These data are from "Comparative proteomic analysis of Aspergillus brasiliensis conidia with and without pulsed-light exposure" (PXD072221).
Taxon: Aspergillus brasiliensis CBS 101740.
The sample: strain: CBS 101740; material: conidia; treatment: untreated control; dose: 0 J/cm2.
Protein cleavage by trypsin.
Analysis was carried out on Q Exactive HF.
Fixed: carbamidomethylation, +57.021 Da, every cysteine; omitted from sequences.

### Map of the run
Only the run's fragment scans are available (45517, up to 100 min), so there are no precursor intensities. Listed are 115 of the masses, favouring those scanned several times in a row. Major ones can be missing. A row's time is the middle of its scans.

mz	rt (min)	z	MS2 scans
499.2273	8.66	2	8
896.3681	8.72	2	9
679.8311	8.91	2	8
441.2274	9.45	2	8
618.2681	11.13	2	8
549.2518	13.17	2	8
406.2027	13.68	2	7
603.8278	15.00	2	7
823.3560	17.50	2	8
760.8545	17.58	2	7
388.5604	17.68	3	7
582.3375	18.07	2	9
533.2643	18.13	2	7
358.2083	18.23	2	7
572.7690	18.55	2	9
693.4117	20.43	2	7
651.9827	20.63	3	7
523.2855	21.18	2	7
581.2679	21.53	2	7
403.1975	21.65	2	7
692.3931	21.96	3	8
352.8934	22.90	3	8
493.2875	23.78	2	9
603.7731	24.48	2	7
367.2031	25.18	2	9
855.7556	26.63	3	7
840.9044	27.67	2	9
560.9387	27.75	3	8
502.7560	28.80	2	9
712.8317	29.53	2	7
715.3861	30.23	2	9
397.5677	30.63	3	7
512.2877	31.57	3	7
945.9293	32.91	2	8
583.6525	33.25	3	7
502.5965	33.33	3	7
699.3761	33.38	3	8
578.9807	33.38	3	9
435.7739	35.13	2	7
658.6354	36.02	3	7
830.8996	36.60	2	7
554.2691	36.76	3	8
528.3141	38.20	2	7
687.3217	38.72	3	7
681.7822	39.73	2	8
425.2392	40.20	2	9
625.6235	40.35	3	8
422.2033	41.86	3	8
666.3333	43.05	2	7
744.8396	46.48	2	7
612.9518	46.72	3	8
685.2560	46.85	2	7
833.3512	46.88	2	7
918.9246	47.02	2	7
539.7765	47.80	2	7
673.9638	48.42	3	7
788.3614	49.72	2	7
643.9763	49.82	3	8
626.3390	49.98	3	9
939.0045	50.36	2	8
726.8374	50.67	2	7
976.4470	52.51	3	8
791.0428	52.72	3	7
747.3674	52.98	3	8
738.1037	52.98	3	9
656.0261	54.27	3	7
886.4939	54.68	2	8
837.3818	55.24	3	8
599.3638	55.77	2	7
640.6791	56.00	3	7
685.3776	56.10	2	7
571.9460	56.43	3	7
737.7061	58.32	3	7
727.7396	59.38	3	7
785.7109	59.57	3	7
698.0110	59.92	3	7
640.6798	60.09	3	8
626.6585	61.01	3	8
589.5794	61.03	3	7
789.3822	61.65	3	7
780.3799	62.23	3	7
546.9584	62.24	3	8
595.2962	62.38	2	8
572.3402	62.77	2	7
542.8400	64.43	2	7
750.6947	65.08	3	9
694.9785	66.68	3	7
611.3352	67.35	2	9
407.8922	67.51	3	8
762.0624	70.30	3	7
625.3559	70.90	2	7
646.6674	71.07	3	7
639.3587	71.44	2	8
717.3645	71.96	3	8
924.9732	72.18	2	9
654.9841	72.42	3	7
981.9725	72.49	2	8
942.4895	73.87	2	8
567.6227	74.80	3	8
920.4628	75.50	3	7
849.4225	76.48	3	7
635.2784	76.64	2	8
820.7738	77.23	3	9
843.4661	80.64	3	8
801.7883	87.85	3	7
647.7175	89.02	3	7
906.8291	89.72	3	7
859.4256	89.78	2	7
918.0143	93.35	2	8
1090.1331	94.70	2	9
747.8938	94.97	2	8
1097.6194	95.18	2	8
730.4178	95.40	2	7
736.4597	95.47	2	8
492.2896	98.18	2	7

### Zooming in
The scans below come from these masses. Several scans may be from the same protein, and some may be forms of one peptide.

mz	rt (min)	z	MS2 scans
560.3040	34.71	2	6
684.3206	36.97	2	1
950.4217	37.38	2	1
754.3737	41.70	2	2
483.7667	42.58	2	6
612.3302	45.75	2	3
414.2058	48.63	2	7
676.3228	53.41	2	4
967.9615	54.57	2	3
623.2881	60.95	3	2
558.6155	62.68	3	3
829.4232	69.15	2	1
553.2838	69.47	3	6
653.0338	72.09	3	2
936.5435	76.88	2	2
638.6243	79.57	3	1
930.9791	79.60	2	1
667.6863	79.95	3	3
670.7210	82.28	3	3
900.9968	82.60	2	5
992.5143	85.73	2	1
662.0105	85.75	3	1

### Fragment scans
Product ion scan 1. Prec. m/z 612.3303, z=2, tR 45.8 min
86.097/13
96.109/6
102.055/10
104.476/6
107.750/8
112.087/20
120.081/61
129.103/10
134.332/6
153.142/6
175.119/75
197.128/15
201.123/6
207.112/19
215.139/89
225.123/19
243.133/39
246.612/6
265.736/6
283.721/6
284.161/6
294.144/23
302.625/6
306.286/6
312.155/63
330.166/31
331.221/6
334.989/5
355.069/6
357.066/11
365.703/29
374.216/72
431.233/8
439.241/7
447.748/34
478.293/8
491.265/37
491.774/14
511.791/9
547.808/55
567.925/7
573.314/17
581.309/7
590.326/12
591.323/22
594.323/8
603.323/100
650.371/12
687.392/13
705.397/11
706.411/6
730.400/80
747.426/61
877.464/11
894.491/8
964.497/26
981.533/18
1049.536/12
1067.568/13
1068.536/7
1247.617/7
Annotation:
603.323: parent-H2O++
215.139: a2
730.400: y6-NH3
175.119: y1
374.216: y6++
312.155: b3-H2O
120.081: imm F
747.426: y6
547.808: y9++
243.133: b2
491.265: y8++
447.748: y7++
330.166: b3
365.703: y6-NH3++
964.497: y8-NH3
112.087: imm R-NH3
225.123: b2-H2O
981.533: y8
573.314: int. PTAFR
86.097: imm L/I
1049.536: b9
650.371: y5
877.464: y7-NH3
102.055: a1
478.293: y3
894.491: y7
439.241: y7-NH3++
331.221: y2
201.123: int. LS
Best candidate: ELSFPTAFRR
Match probability: 99%
Alternatives: nothing close
Source protein: Nephrocystin 3-like N-terminal domain-containing protein (ASPBRDRAFT_162737, A0A1L9U5M6)

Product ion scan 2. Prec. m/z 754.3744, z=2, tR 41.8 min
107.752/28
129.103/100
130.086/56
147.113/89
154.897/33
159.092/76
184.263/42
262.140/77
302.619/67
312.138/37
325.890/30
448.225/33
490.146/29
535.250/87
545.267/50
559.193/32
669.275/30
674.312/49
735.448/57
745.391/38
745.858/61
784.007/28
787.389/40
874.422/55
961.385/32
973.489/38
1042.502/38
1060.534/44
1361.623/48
Annotation:
129.103: y1-H2O
147.113: y1
535.250: y4
262.140: y2
159.092: imm W
745.858: parent-NH3++
130.086: y1-NH3
874.422: b8
545.267: b5
674.312: b6
1361.623: b12
1060.534: b10
787.389: b7
1042.502: b10-H2O
973.489: b9
448.225: y3
Best candidate: RSVSDEISVSWDK
Match probability: 99%
Alternatives: nothing close
Source protein: Nephrocystin 3-like N-terminal domain-containing protein (ASPBRDRAFT_162737, A0A1L9U5M6)

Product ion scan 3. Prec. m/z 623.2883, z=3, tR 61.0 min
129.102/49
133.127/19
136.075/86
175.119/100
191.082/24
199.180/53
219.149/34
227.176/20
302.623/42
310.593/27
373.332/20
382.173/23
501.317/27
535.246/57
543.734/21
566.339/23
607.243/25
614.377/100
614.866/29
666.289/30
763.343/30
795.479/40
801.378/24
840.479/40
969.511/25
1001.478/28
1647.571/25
Annotation:
175.119: y1
136.075: imm Y
535.246: y5
763.343: y7
666.289: y6
382.173: y7++
Best candidate: YWLSHMLSSPMASSDR
Match probability: 90%
Alternatives: nothing close
Source protein: Nephrocystin 3-like N-terminal domain-containing protein (ASPBRDRAFT_162737, A0A1L9U5M6)

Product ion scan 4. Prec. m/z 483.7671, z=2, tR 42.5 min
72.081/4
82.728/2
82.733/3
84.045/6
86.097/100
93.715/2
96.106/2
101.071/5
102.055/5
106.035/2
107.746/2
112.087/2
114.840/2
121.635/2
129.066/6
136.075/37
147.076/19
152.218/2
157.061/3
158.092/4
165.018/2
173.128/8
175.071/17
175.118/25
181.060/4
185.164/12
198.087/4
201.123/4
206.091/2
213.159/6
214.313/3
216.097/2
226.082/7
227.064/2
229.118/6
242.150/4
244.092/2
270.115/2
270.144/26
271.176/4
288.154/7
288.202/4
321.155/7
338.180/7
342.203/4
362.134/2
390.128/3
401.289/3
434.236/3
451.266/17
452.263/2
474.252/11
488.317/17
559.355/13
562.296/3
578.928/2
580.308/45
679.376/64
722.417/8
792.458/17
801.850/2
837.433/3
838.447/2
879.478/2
Annotation:
86.097: imm L/I
679.376: y5
580.308: y4
136.075: imm Y
270.144: b3-H2O
175.118: y1
147.076: a2
792.458: y6
451.266: y3
175.071: b2
185.164: int. IV-CO
173.128: int. SI-CO
321.155: y2-NH3
338.180: y2
288.154: b3
213.159: int. IV
84.045: imm E-H2O
229.118: int. VE
102.055: imm E
201.123: int. SI
72.081: imm V
342.203: int. IVE
158.092: y1-NH3
434.236: y3-NH3
562.296: y4-H2O
157.061: b2-H2O
112.087: imm R-NH3
Best candidate: SSIVELYR
Match probability: 99%
Alternatives: nothing close
Source protein: Nephrocystin 3-like N-terminal domain-containing protein (ASPBRDRAFT_162737, A0A1L9U5M6)

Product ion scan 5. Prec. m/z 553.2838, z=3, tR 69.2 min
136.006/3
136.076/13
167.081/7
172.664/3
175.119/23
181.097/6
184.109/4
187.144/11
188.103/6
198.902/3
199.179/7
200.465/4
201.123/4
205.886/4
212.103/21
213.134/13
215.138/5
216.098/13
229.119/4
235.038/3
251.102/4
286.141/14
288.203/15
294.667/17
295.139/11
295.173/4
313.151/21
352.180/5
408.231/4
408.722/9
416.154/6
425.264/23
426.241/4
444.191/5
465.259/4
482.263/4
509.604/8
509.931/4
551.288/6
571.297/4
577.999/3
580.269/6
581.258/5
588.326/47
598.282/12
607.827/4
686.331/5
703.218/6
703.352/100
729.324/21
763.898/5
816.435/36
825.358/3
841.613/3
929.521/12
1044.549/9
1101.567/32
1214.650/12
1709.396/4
Annotation:
703.352: y5
588.326: y4
816.435: y6
1101.567: y9
425.264: y3
175.119: y1
729.324: b7
212.103: int. PN
313.151: int. PNT
294.667: y4++
288.203: y2
286.141: int. LGD
213.134: y3++
216.098: int. NT
136.076: imm Y
598.282: int. PNTLGD
929.521: y7
1214.650: y10
187.144: int. TL-CO
295.139: int. PNT-H2O
1044.549: y8
408.722: y6++
509.604: y13+++
188.103: int. NT-CO
551.288: y9++
416.154: int. DYH
444.191: b4
686.331: y5-NH3
352.180: y5++
763.898: y13++
215.138: int. TL
465.259: y7++
229.119: int. DL
184.109: int. PN-CO
408.231: y3-NH3
607.827: y10++
571.297: y4-NH3
201.123: int. DL-CO
Best candidate: MPNTLGDLIDYHLR
Match probability: 99%
Alternatives: nothing close
Source protein: Nephrocystin 3-like N-terminal domain-containing protein (ASPBRDRAFT_162737, A0A1L9U5M6)

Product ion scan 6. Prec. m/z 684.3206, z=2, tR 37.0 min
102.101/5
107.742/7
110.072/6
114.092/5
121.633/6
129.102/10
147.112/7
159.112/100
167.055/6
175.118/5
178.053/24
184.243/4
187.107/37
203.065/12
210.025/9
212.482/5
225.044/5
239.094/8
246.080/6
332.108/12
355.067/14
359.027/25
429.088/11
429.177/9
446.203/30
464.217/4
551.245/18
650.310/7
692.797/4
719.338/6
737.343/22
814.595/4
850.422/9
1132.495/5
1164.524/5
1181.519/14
Annotation:
159.112: a2
187.107: b2
446.203: y3-H2O
737.343: y6
551.245: y4
1181.519: y10
332.108: int. SDE
203.065: int. SD
129.102: y1-H2O
850.422: y7
650.310: y5
147.112: y1
719.338: y6-H2O
464.217: y3
Best candidate: SVSDEISVSW[Oxidation]DK
Match probability: 75%
Alternatives: nothing close
Source protein: Nephrocystin 3-like N-terminal domain-containing protein (ASPBRDRAFT_162737, A0A1L9U5M6), if the peptide is right

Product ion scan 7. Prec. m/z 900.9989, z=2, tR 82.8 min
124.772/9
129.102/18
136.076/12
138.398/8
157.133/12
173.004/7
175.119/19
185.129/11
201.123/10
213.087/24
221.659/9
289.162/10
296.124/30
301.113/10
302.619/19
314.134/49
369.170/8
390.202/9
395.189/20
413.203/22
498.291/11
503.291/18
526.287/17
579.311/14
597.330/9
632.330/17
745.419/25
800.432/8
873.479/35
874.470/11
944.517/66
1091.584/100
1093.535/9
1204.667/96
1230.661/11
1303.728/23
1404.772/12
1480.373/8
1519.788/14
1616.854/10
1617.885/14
Annotation:
1091.584: y9
1204.667: y10
944.517: y8
314.134: int. PDT
873.479: y7
296.124: int. PDT-H2O
745.419: y6
213.087: int. PD
1303.728: y11
413.203: int. PDTV
175.119: y1
503.291: y4
526.287: int. PDTVL
632.330: y5
1519.788: y13
579.311: b6-H2O
1404.772: y12
157.133: a2
185.129: b2
289.162: y2
1616.854: y14
201.123: int. TV
597.330: b6
390.202: y3
800.432: y14-NH3++
Best candidate: ALPDTVLFAQLELTNR
Match probability: 99%
Alternatives: nothing close
Source protein: Nephrocystin 3-like N-terminal domain-containing protein (ASPBRDRAFT_162737, A0A1L9U5M6)

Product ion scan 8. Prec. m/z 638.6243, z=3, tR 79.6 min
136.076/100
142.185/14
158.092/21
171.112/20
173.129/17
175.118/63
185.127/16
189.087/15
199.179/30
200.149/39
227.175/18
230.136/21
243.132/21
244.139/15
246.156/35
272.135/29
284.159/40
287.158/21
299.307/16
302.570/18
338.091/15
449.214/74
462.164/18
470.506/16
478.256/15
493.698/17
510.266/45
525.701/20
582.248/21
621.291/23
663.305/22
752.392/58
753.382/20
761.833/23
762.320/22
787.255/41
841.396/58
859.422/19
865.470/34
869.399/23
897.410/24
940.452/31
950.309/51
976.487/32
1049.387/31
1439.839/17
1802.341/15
Annotation: no ion series assigned
Best candidate: none found

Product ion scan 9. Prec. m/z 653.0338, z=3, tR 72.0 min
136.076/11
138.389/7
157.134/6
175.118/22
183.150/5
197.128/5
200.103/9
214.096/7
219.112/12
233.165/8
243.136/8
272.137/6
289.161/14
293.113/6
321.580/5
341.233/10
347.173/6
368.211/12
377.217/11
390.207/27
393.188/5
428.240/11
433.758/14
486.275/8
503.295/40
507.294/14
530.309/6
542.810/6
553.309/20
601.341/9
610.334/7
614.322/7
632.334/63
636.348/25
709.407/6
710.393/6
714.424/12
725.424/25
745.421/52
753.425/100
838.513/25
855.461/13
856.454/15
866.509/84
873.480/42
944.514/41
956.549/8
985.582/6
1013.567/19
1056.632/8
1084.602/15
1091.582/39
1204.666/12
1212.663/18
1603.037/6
Relative to scan 7, the neutral mass is about 156.10 Da heavier. Shared peaks include that scan's y3, y4, y5, y6, y7, y8, y9 and y10. Moved by the same mass: that scan's b2 to 341.233 (b3 here), b6 to 753.425 (b7 here).
Annotation:
753.425: b7
866.509: b8
632.334: y5
745.421: y6
873.480: y7
944.514: y8
503.295: y4
1091.582: y9
390.207: y3
636.348: b6-H2O
838.513: a8
175.118: y1
553.309: b5
1013.567: b9
1212.663: b11
856.454: y7-NH3
1084.602: b10
289.161: y2
433.758: b8++
507.294: b9++
855.461: y7-H2O
219.112: int. FA
368.211: b7-H2O++
1204.666: y10
377.217: b7++
428.240: y7-H2O++
341.233: b3
200.103: int. AQ
614.322: y5-H2O
985.582: a9
542.810: b10++
272.137: y2-NH3
347.173: int. FAQ
Best candidate: RALPDTVLFAQLELTNR
Match probability: 99%
Alternatives: nothing close
Source protein: Nephrocystin 3-like N-terminal domain-containing protein (ASPBRDRAFT_162737, A0A1L9U5M6)

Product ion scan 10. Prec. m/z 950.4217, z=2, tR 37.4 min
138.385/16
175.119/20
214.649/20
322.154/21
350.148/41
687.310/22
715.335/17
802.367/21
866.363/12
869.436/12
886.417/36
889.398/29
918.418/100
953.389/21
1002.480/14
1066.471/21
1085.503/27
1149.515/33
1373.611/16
Annotation:
918.418: parent-CH4SO++
350.148: b2
1149.515: y11-CH4SO
889.398: y9-CH4SO
687.310: b5
953.389: y9
1066.471: y10
802.367: y8-CH4SO
322.154: a2
175.119: y1
715.335: y7-CH4SO
1373.611: y13-CH4SO
1002.480: y10-CH4SO
866.363: y8
Best candidate: YWLSHM[Oxidation]LSSPM[Oxidation]ASSDR
Match probability: 90%
Alternatives: nothing close
Source protein: Nephrocystin 3-like N-terminal domain-containing protein (ASPBRDRAFT_162737, A0A1L9U5M6)

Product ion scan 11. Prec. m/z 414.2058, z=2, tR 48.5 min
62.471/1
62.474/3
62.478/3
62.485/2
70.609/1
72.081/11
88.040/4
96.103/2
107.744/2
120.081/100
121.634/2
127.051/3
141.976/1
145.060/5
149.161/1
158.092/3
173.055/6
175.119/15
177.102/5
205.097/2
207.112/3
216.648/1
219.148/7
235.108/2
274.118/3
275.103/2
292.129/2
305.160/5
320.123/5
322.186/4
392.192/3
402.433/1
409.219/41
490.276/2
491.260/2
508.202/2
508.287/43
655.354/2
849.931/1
Annotation:
120.081: imm F
508.287: y4
409.219: y3
175.119: y1
72.081: imm V
173.055: b2
305.160: y2-NH3
177.102: int. GF-CO
320.123: b3
145.060: a2
88.040: a1
322.186: y2
158.092: y1-NH3
207.112: int. SF-CO
392.192: y3-NH3
655.354: y5
490.276: y4-H2O
235.108: int. SF
292.129: a3
205.097: int. GF
491.260: y4-NH3
Best candidate: DGFVSFR
Match probability: 99%
Alternatives: nothing close
Source protein: Nephrocystin 3-like N-terminal domain-containing protein (ASPBRDRAFT_162737, A0A1L9U5M6)

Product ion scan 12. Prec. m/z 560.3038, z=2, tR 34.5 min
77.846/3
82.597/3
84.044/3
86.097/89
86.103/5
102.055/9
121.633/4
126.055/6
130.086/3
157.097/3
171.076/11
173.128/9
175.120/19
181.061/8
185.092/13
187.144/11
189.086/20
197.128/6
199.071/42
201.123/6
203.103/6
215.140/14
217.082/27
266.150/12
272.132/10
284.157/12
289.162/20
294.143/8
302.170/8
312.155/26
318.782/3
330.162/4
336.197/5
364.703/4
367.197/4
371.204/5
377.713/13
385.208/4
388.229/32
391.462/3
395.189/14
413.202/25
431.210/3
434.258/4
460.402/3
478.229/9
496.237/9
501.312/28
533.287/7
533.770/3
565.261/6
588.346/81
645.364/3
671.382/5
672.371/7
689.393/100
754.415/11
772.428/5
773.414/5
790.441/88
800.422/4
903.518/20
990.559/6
Annotation:
689.393: y6
86.097: imm L/I
790.441: y7
588.346: y5
199.071: b2-H2O
388.229: y3
501.312: y4
217.082: b2
312.155: b3-H2O
413.202: b4-H2O
903.518: y8
189.086: a2
289.162: y2
175.120: y1
215.140: int. LT
185.092: int. TT-H2O
187.144: int. LT-CO
272.132: y2-NH3
102.055: a1
173.128: int. SL-CO
302.170: a3
672.371: y6-NH3
203.103: int. TT
201.123: int. SL
197.128: int. LT-H2O
990.559: y9
336.197: y6-H2O++
772.428: y7-H2O
773.414: y7-NH3
371.204: y3-NH3
671.382: y6-H2O
330.162: b3
431.210: b4
84.044: imm E-H2O
Best candidate: ESLTTSIVNR
Match probability: 99%
Alternatives: nothing close
Source protein: Nephrocystin 3-like N-terminal domain-containing protein (ASPBRDRAFT_162737, A0A1L9U5M6)

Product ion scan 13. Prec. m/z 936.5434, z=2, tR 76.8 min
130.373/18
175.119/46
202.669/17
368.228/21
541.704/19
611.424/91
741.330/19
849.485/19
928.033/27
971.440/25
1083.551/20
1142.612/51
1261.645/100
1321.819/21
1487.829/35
Annotation:
1261.645: b11
611.424: y5
1142.612: y10
175.119: y1
1487.829: b13
928.033: parent-NH3++
368.228: y3-NH3
849.485: b15++
Best candidate: LIIFSRPMSTDLLPIR
Match probability: 90%
Alternatives: nothing close
Source protein: Nephrocystin 3-like N-terminal domain-containing protein (ASPBRDRAFT_162737, A0A1L9U5M6)

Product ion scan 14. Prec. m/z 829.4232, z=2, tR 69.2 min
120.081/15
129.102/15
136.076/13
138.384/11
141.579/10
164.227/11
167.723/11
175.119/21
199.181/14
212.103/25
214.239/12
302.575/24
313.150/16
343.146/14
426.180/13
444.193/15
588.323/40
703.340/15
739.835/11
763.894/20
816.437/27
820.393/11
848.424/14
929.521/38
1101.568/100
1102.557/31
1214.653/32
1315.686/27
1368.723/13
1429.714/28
Same neutral mass as scan 5, in a different charge state and at about the same time. Recurring here: that scan's y1, y4, y5, y6, y7, y9, y10 and y13++.
Annotation:
1101.568: y9
588.323: y4
929.521: y7
1214.653: y10
1315.686: y11
816.437: y6
212.103: int. PN
175.119: y1
763.894: y13++
313.150: int. PNT
444.193: b4
703.340: y5
343.146: b3
136.076: imm Y
426.180: b4-H2O
Best candidate: MPNTLGDLIDYHLR
Match probability: 99%
Alternatives: nothing close
Source protein: Nephrocystin 3-like N-terminal domain-containing protein (ASPBRDRAFT_162737, A0A1L9U5M6)

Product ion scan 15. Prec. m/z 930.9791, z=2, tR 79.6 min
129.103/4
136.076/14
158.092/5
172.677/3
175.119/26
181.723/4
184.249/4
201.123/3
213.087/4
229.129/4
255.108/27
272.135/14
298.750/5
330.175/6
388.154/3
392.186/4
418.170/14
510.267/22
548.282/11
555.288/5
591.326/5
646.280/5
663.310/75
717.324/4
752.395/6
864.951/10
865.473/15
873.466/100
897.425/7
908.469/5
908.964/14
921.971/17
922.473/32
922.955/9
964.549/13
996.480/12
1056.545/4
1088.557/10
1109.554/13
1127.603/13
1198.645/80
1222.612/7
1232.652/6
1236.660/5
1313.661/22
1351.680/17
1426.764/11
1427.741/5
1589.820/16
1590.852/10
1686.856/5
Annotation:
873.466: y14++
1198.645: y10
663.310: b5
922.473: parent-NH3++
255.108: b2-NH3
175.119: y1
510.267: y4
1313.661: y11
921.971: parent-H2O++
1351.680: b11
1589.820: y13
865.473: y7
136.076: imm Y
418.170: b3-NH3
272.135: b2
1109.554: b9
1127.603: y9
964.549: y8
996.480: b8
1426.764: y12
548.282: b4
864.951: y14-NH3++
752.395: y6
330.175: y3-NH3
1686.856: b14
646.280: b5-NH3
158.092: y1-NH3
555.288: b9++
717.324: b6-NH3
229.129: y2-NH3
Best candidate: DRYLDAYVLLEYTAR
Match probability: 99%
Alternatives: nothing close
Source protein: Nephrocystin 3-like N-terminal domain-containing protein (ASPBRDRAFT_162737, A0A1L9U5M6)

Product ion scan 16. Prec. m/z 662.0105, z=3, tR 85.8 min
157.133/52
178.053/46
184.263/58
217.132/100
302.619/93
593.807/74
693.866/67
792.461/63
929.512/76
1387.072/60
Annotation:
929.512: y7
593.807: y10++
693.866: y12++
792.461: y6
Best candidate: [Gln->pyro-Glu]-QELPFSLADAHYDLLIR
Match probability: 90%
Alternatives: nothing close
Source protein: Nephrocystin 3-like N-terminal domain-containing protein (ASPBRDRAFT_162737, A0A1L9U5M6)

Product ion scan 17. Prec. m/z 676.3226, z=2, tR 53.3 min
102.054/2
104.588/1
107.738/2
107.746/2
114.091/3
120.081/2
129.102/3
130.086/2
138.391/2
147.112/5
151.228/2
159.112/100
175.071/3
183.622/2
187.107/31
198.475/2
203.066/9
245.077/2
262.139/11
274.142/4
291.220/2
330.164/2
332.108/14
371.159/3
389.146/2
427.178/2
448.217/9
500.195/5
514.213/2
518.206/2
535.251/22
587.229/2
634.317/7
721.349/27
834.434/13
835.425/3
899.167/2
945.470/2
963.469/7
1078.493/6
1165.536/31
Against scan 2, the neutral mass is about 156.10 Da lighter. The peaks in common include scan 2's y1, y2, y3 and y4. Moved by the same mass: that scan's b6 to 518.206 (b5 here).
Annotation:
159.112: a2
187.107: b2
1165.536: y10
721.349: y6
535.251: y4
332.108: int. SDE
834.434: y7
262.139: y2
448.217: y3
203.066: int. SD
634.317: y5
963.469: y8
1078.493: y9
500.195: b5-H2O
147.112: y1
274.142: b3
371.159: b4-H2O
129.102: y1-H2O
175.071: int. SD-CO
130.086: y1-NH3
945.470: y8-H2O
389.146: int. SWD
245.077: int. DE
518.206: b5
330.164: int. EIS
102.054: imm E
Best candidate: SVSDEISVSWDK
Match probability: 99%
Alternatives: nothing close
Source protein: Nephrocystin 3-like N-terminal domain-containing protein (ASPBRDRAFT_162737, A0A1L9U5M6)

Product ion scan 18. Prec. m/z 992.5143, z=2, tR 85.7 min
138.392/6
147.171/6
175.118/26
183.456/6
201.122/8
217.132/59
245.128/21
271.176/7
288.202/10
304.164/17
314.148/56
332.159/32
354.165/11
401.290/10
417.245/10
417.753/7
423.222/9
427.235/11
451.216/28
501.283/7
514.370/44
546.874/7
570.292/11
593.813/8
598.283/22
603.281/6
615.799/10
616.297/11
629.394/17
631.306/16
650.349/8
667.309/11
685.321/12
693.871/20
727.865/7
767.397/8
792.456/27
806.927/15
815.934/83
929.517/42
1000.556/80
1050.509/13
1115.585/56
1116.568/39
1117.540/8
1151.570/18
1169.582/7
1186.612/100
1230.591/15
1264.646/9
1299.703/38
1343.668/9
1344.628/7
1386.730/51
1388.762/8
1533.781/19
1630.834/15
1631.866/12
Same neutral mass as scan 16, at another charge and at about the same time. Recurring here: scan 16's y6, y7, y10++ and y12++.
Annotation:
1186.612: y10
815.934: y14++
1000.556: y8
217.132: int. PF-CO
1115.585: y9
314.148: int. PFS-H2O
1386.730: y12
514.370: y4
929.517: y7
1299.703: y11
332.159: int. PFS
451.216: b4
792.456: y6
175.118: y1
598.283: b5
245.128: int. PF
693.871: y12++
1533.781: y13
629.394: y5
631.306: int. PFSLAD
1630.834: y14
806.927: y14-H2O++
685.321: b6
570.292: a5
667.309: b6-H2O
354.165: b3
288.202: y2
401.290: y3
423.222: a4
201.122: int. SL
650.349: y11++
767.397: y13++
593.813: y10++
271.176: y2-NH3
1169.582: y10-NH3
Best candidate: [Gln->pyro-Glu]-QELPFSLADAHYDLLIR
Match probability: 99%
Alternatives: nothing close
Source protein: Nephrocystin 3-like N-terminal domain-containing protein (ASPBRDRAFT_162737, A0A1L9U5M6)

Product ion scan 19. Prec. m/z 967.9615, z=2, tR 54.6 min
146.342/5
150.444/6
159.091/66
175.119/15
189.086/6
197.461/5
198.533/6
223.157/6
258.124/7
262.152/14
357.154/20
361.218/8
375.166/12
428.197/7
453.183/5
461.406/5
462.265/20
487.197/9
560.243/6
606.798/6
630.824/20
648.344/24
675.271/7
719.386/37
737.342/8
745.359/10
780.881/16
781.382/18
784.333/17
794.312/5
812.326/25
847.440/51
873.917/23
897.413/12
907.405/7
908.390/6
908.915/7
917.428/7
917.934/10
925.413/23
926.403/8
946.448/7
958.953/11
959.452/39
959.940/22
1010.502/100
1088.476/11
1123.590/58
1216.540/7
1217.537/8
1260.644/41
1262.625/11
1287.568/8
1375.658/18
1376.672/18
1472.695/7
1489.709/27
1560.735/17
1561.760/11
Annotation:
1010.502: y8
159.091: imm W
1123.590: y9
847.440: y7
1260.644: y10
959.452: parent-NH3++
719.386: y6
1489.709: y12
812.326: b7
648.344: y5
925.413: b8
873.917: y14++
630.824: y10++
357.154: b3-H2O
462.265: y4
1376.672: y11 iso1
781.382: y13++ iso1
1375.658: y11
784.333: a7
1560.735: y13
780.881: y13++
175.119: y1
262.152: y2
897.413: a8
375.166: b3
1088.476: b9
958.953: parent-H2O++
917.934: y15++ iso1
745.359: y12++
1217.537: b10 iso1
1287.568: b11
361.218: y3
908.915: y15-NH3++
258.124: int. WA
1472.695: y12-NH3
428.197: b4-H2O
907.405: b8-H2O
1216.540: b10
675.271: b6
917.428: y15++
560.243: b5
908.390: b8-NH3
189.086: b2
794.312: b7-H2O
Best candidate: TSWANDHLYQAWTVSR
Match probability: 99%
Alternatives: nothing close
Source protein: Nephrocystin 3-like N-terminal domain-containing protein (ASPBRDRAFT_162737, A0A1L9U5M6)

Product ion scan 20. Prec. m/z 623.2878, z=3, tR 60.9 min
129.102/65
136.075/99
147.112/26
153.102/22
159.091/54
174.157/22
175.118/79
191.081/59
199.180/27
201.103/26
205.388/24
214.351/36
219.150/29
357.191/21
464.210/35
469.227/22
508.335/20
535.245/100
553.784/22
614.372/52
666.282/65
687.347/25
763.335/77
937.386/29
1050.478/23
Same precursor as scan 3 and at about the same time. Shared peaks include that scan's y1, y5, y6 and y7.
Annotation:
535.245: y5
136.075: imm Y
175.118: y1
763.335: y7
666.282: y6
159.091: imm W
464.210: y4
937.386: y9
1050.478: y10
Best candidate: YWLSHMLSSPMASSDR
Match probability: 90%
Alternatives: nothing close
Source protein: Nephrocystin 3-like N-terminal domain-containing protein (ASPBRDRAFT_162737, A0A1L9U5M6)

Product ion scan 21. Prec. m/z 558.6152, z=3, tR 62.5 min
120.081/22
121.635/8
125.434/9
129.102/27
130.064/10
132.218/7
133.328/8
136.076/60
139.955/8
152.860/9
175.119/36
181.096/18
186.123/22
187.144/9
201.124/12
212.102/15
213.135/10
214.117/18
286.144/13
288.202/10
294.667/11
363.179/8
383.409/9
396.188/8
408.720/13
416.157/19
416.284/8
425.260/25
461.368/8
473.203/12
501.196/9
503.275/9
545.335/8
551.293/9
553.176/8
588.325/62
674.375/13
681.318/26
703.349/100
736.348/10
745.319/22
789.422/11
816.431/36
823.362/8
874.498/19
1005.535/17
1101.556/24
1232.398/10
Relative to scan 14, the neutral mass is about 15.99 Da heavier. Recurring here: scan 14's y1, y4, y5, y6 and y9.
Annotation:
703.349: y5
588.325: y4
136.076: imm Y
175.119: y1
816.431: y6
681.318: b7-CH4SO
425.260: y3
1101.556: y9
745.319: b7
416.157: int. DYH
181.096: b2-CH4SO
212.102: int. PN
408.720: y6++
294.667: y4++
213.135: y3++
288.202: y2
551.293: y9++
396.188: b4-CH4SO
Best candidate: M[Oxidation]PNTLGDLIDYHLR
Match probability: 99%
Alternatives: nothing close
Source protein: Nephrocystin 3-like N-terminal domain-containing protein (ASPBRDRAFT_162737, A0A1L9U5M6)

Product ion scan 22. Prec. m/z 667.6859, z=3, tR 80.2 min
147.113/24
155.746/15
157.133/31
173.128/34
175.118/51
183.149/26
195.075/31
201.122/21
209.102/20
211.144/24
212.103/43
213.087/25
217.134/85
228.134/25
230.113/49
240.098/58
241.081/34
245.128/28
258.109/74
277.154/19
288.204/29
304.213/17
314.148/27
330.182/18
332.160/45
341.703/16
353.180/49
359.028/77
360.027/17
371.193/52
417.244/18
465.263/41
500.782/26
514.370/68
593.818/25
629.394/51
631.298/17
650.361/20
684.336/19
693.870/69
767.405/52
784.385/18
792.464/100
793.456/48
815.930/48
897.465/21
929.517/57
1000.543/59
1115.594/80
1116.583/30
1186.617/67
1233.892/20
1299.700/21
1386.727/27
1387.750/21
Compared with scan 18, the neutral mass is about 17.02 Da heavier. Recurring here: that scan's y10, y10++, y11, y11++, y12, y12++, y13++ and y14++. Shifted by that mass: that scan's b3 to 371.193.
Annotation:
792.464: y6
217.134: int. PF-CO
1115.594: y9
258.109: b2
693.870: y12++
514.370: y4
1186.617: y10
1000.543: y8
240.098: b2-H2O
929.517: y7
371.193: b3
767.405: y13++
629.394: y5
175.118: y1
230.113: a2
353.180: b3-H2O
815.930: y14++
332.160: int. PFS
465.263: y7++
241.081: b2-NH3
173.128: int. SL-CO
288.204: y2
245.128: int. PF
1386.727: y12
314.148: int. PFS-H2O
500.782: y8++
183.149: int. LP-CO
593.818: y10++
211.144: int. LP
201.122: int. SL
1299.700: y11
209.102: int. AH
650.361: y11++
684.336: b6-H2O
Best candidate: QELPFSLADAHYDLLIR
Match probability: 99%
Alternatives: nothing close
Source protein: Nephrocystin 3-like N-terminal domain-containing protein (ASPBRDRAFT_162737, A0A1L9U5M6)

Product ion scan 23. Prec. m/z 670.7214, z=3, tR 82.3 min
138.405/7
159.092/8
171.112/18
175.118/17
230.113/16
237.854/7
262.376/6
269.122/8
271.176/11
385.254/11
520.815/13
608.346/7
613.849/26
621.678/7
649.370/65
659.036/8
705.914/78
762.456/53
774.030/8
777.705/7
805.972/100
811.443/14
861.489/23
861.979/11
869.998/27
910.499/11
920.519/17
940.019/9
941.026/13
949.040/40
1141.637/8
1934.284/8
Annotation:
805.972: y14++
705.914: y12++
649.370: y11++
762.456: y13++
949.040: y17++
869.998: y15++
613.849: y10++
861.489: y15-NH3++
171.112: b2
920.519: y16++
175.118: y1
230.113: int. TQ
811.443: y7-NH3
520.815: y9++
910.499: y8-NH3
861.979: b16++
385.254: y3
271.176: y2-NH3
940.019: y17-H2O++
159.092: imm W
Best candidate: LGTQSLLAWLVASERPLR
Match probability: 99%
Alternatives: nothing close
Source protein: Nephrocystin 3-like N-terminal domain-containing protein (ASPBRDRAFT_162737, A0A1L9U5M6)

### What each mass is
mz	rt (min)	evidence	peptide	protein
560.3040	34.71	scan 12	ESLTTSIVNR	Nephrocystin 3-like N-terminal domain-containing protein (A0A1L9U5M6)
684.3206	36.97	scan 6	SVSDEISVSW[Oxidation]DK (uncertain)	Nephrocystin 3-like N-terminal domain-containing protein (A0A1L9U5M6), if the peptide is right
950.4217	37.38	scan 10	YWLSHM[Oxidation]LSSPM[Oxidation]ASSDR	Nephrocystin 3-like N-terminal domain-containing protein (A0A1L9U5M6)
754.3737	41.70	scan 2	RSVSDEISVSWDK	Nephrocystin 3-like N-terminal domain-containing protein (A0A1L9U5M6)
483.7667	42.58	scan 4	SSIVELYR	Nephrocystin 3-like N-terminal domain-containing protein (A0A1L9U5M6)
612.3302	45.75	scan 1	ELSFPTAFRR	Nephrocystin 3-like N-terminal domain-containing protein (A0A1L9U5M6)
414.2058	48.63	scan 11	DGFVSFR	Nephrocystin 3-like N-terminal domain-containing protein (A0A1L9U5M6)
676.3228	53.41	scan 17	SVSDEISVSWDK	Nephrocystin 3-like N-terminal domain-containing protein (A0A1L9U5M6)
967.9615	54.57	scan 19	TSWANDHLYQAWTVSR	Nephrocystin 3-like N-terminal domain-containing protein (A0A1L9U5M6)
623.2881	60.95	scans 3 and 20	YWLSHMLSSPMASSDR	Nephrocystin 3-like N-terminal domain-containing protein (A0A1L9U5M6)
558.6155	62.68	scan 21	M[Oxidation]PNTLGDLIDYHLR	Nephrocystin 3-like N-terminal domain-containing protein (A0A1L9U5M6)
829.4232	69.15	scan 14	MPNTLGDLIDYHLR	Nephrocystin 3-like N-terminal domain-containing protein (A0A1L9U5M6)
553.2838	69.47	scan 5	MPNTLGDLIDYHLR	Nephrocystin 3-like N-terminal domain-containing protein (A0A1L9U5M6)
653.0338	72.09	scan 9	RALPDTVLFAQLELTNR	Nephrocystin 3-like N-terminal domain-containing protein (A0A1L9U5M6)
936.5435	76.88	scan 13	LIIFSRPMSTDLLPIR	Nephrocystin 3-like N-terminal domain-containing protein (A0A1L9U5M6)
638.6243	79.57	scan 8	unlabelled	-
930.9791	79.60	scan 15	DRYLDAYVLLEYTAR	Nephrocystin 3-like N-terminal domain-containing protein (A0A1L9U5M6)
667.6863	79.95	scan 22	QELPFSLADAHYDLLIR	Nephrocystin 3-like N-terminal domain-containing protein (A0A1L9U5M6)
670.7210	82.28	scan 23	LGTQSLLAWLVASERPLR	Nephrocystin 3-like N-terminal domain-containing protein (A0A1L9U5M6)
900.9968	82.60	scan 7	ALPDTVLFAQLELTNR	Nephrocystin 3-like N-terminal domain-containing protein (A0A1L9U5M6)
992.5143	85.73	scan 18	[Gln->pyro-Glu]-QELPFSLADAHYDLLIR	Nephrocystin 3-like N-terminal domain-containing protein (A0A1L9U5M6)
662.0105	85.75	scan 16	[Gln->pyro-Glu]-QELPFSLADAHYDLLIR	Nephrocystin 3-like N-terminal domain-containing protein (A0A1L9U5M6)

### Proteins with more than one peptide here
- Scans 1, 2, 3, 4, 5, 7, 9, 10, 11, 12, 13, 14, 15, 16, 17, 18, 19, 20, 21, 22 and 23: 15 peptides of Nephrocystin 3-like N-terminal domain-containing protein (ASPBRDRAFT_162737, A0A1L9U5M6). These scans cover residues 423-438, 480-489, 520-533, 540-557, 597-603, 619-635, 642-654, 661-717, 724-731 and 764-779 of its 2001 residues. Scan 6 may belong here too.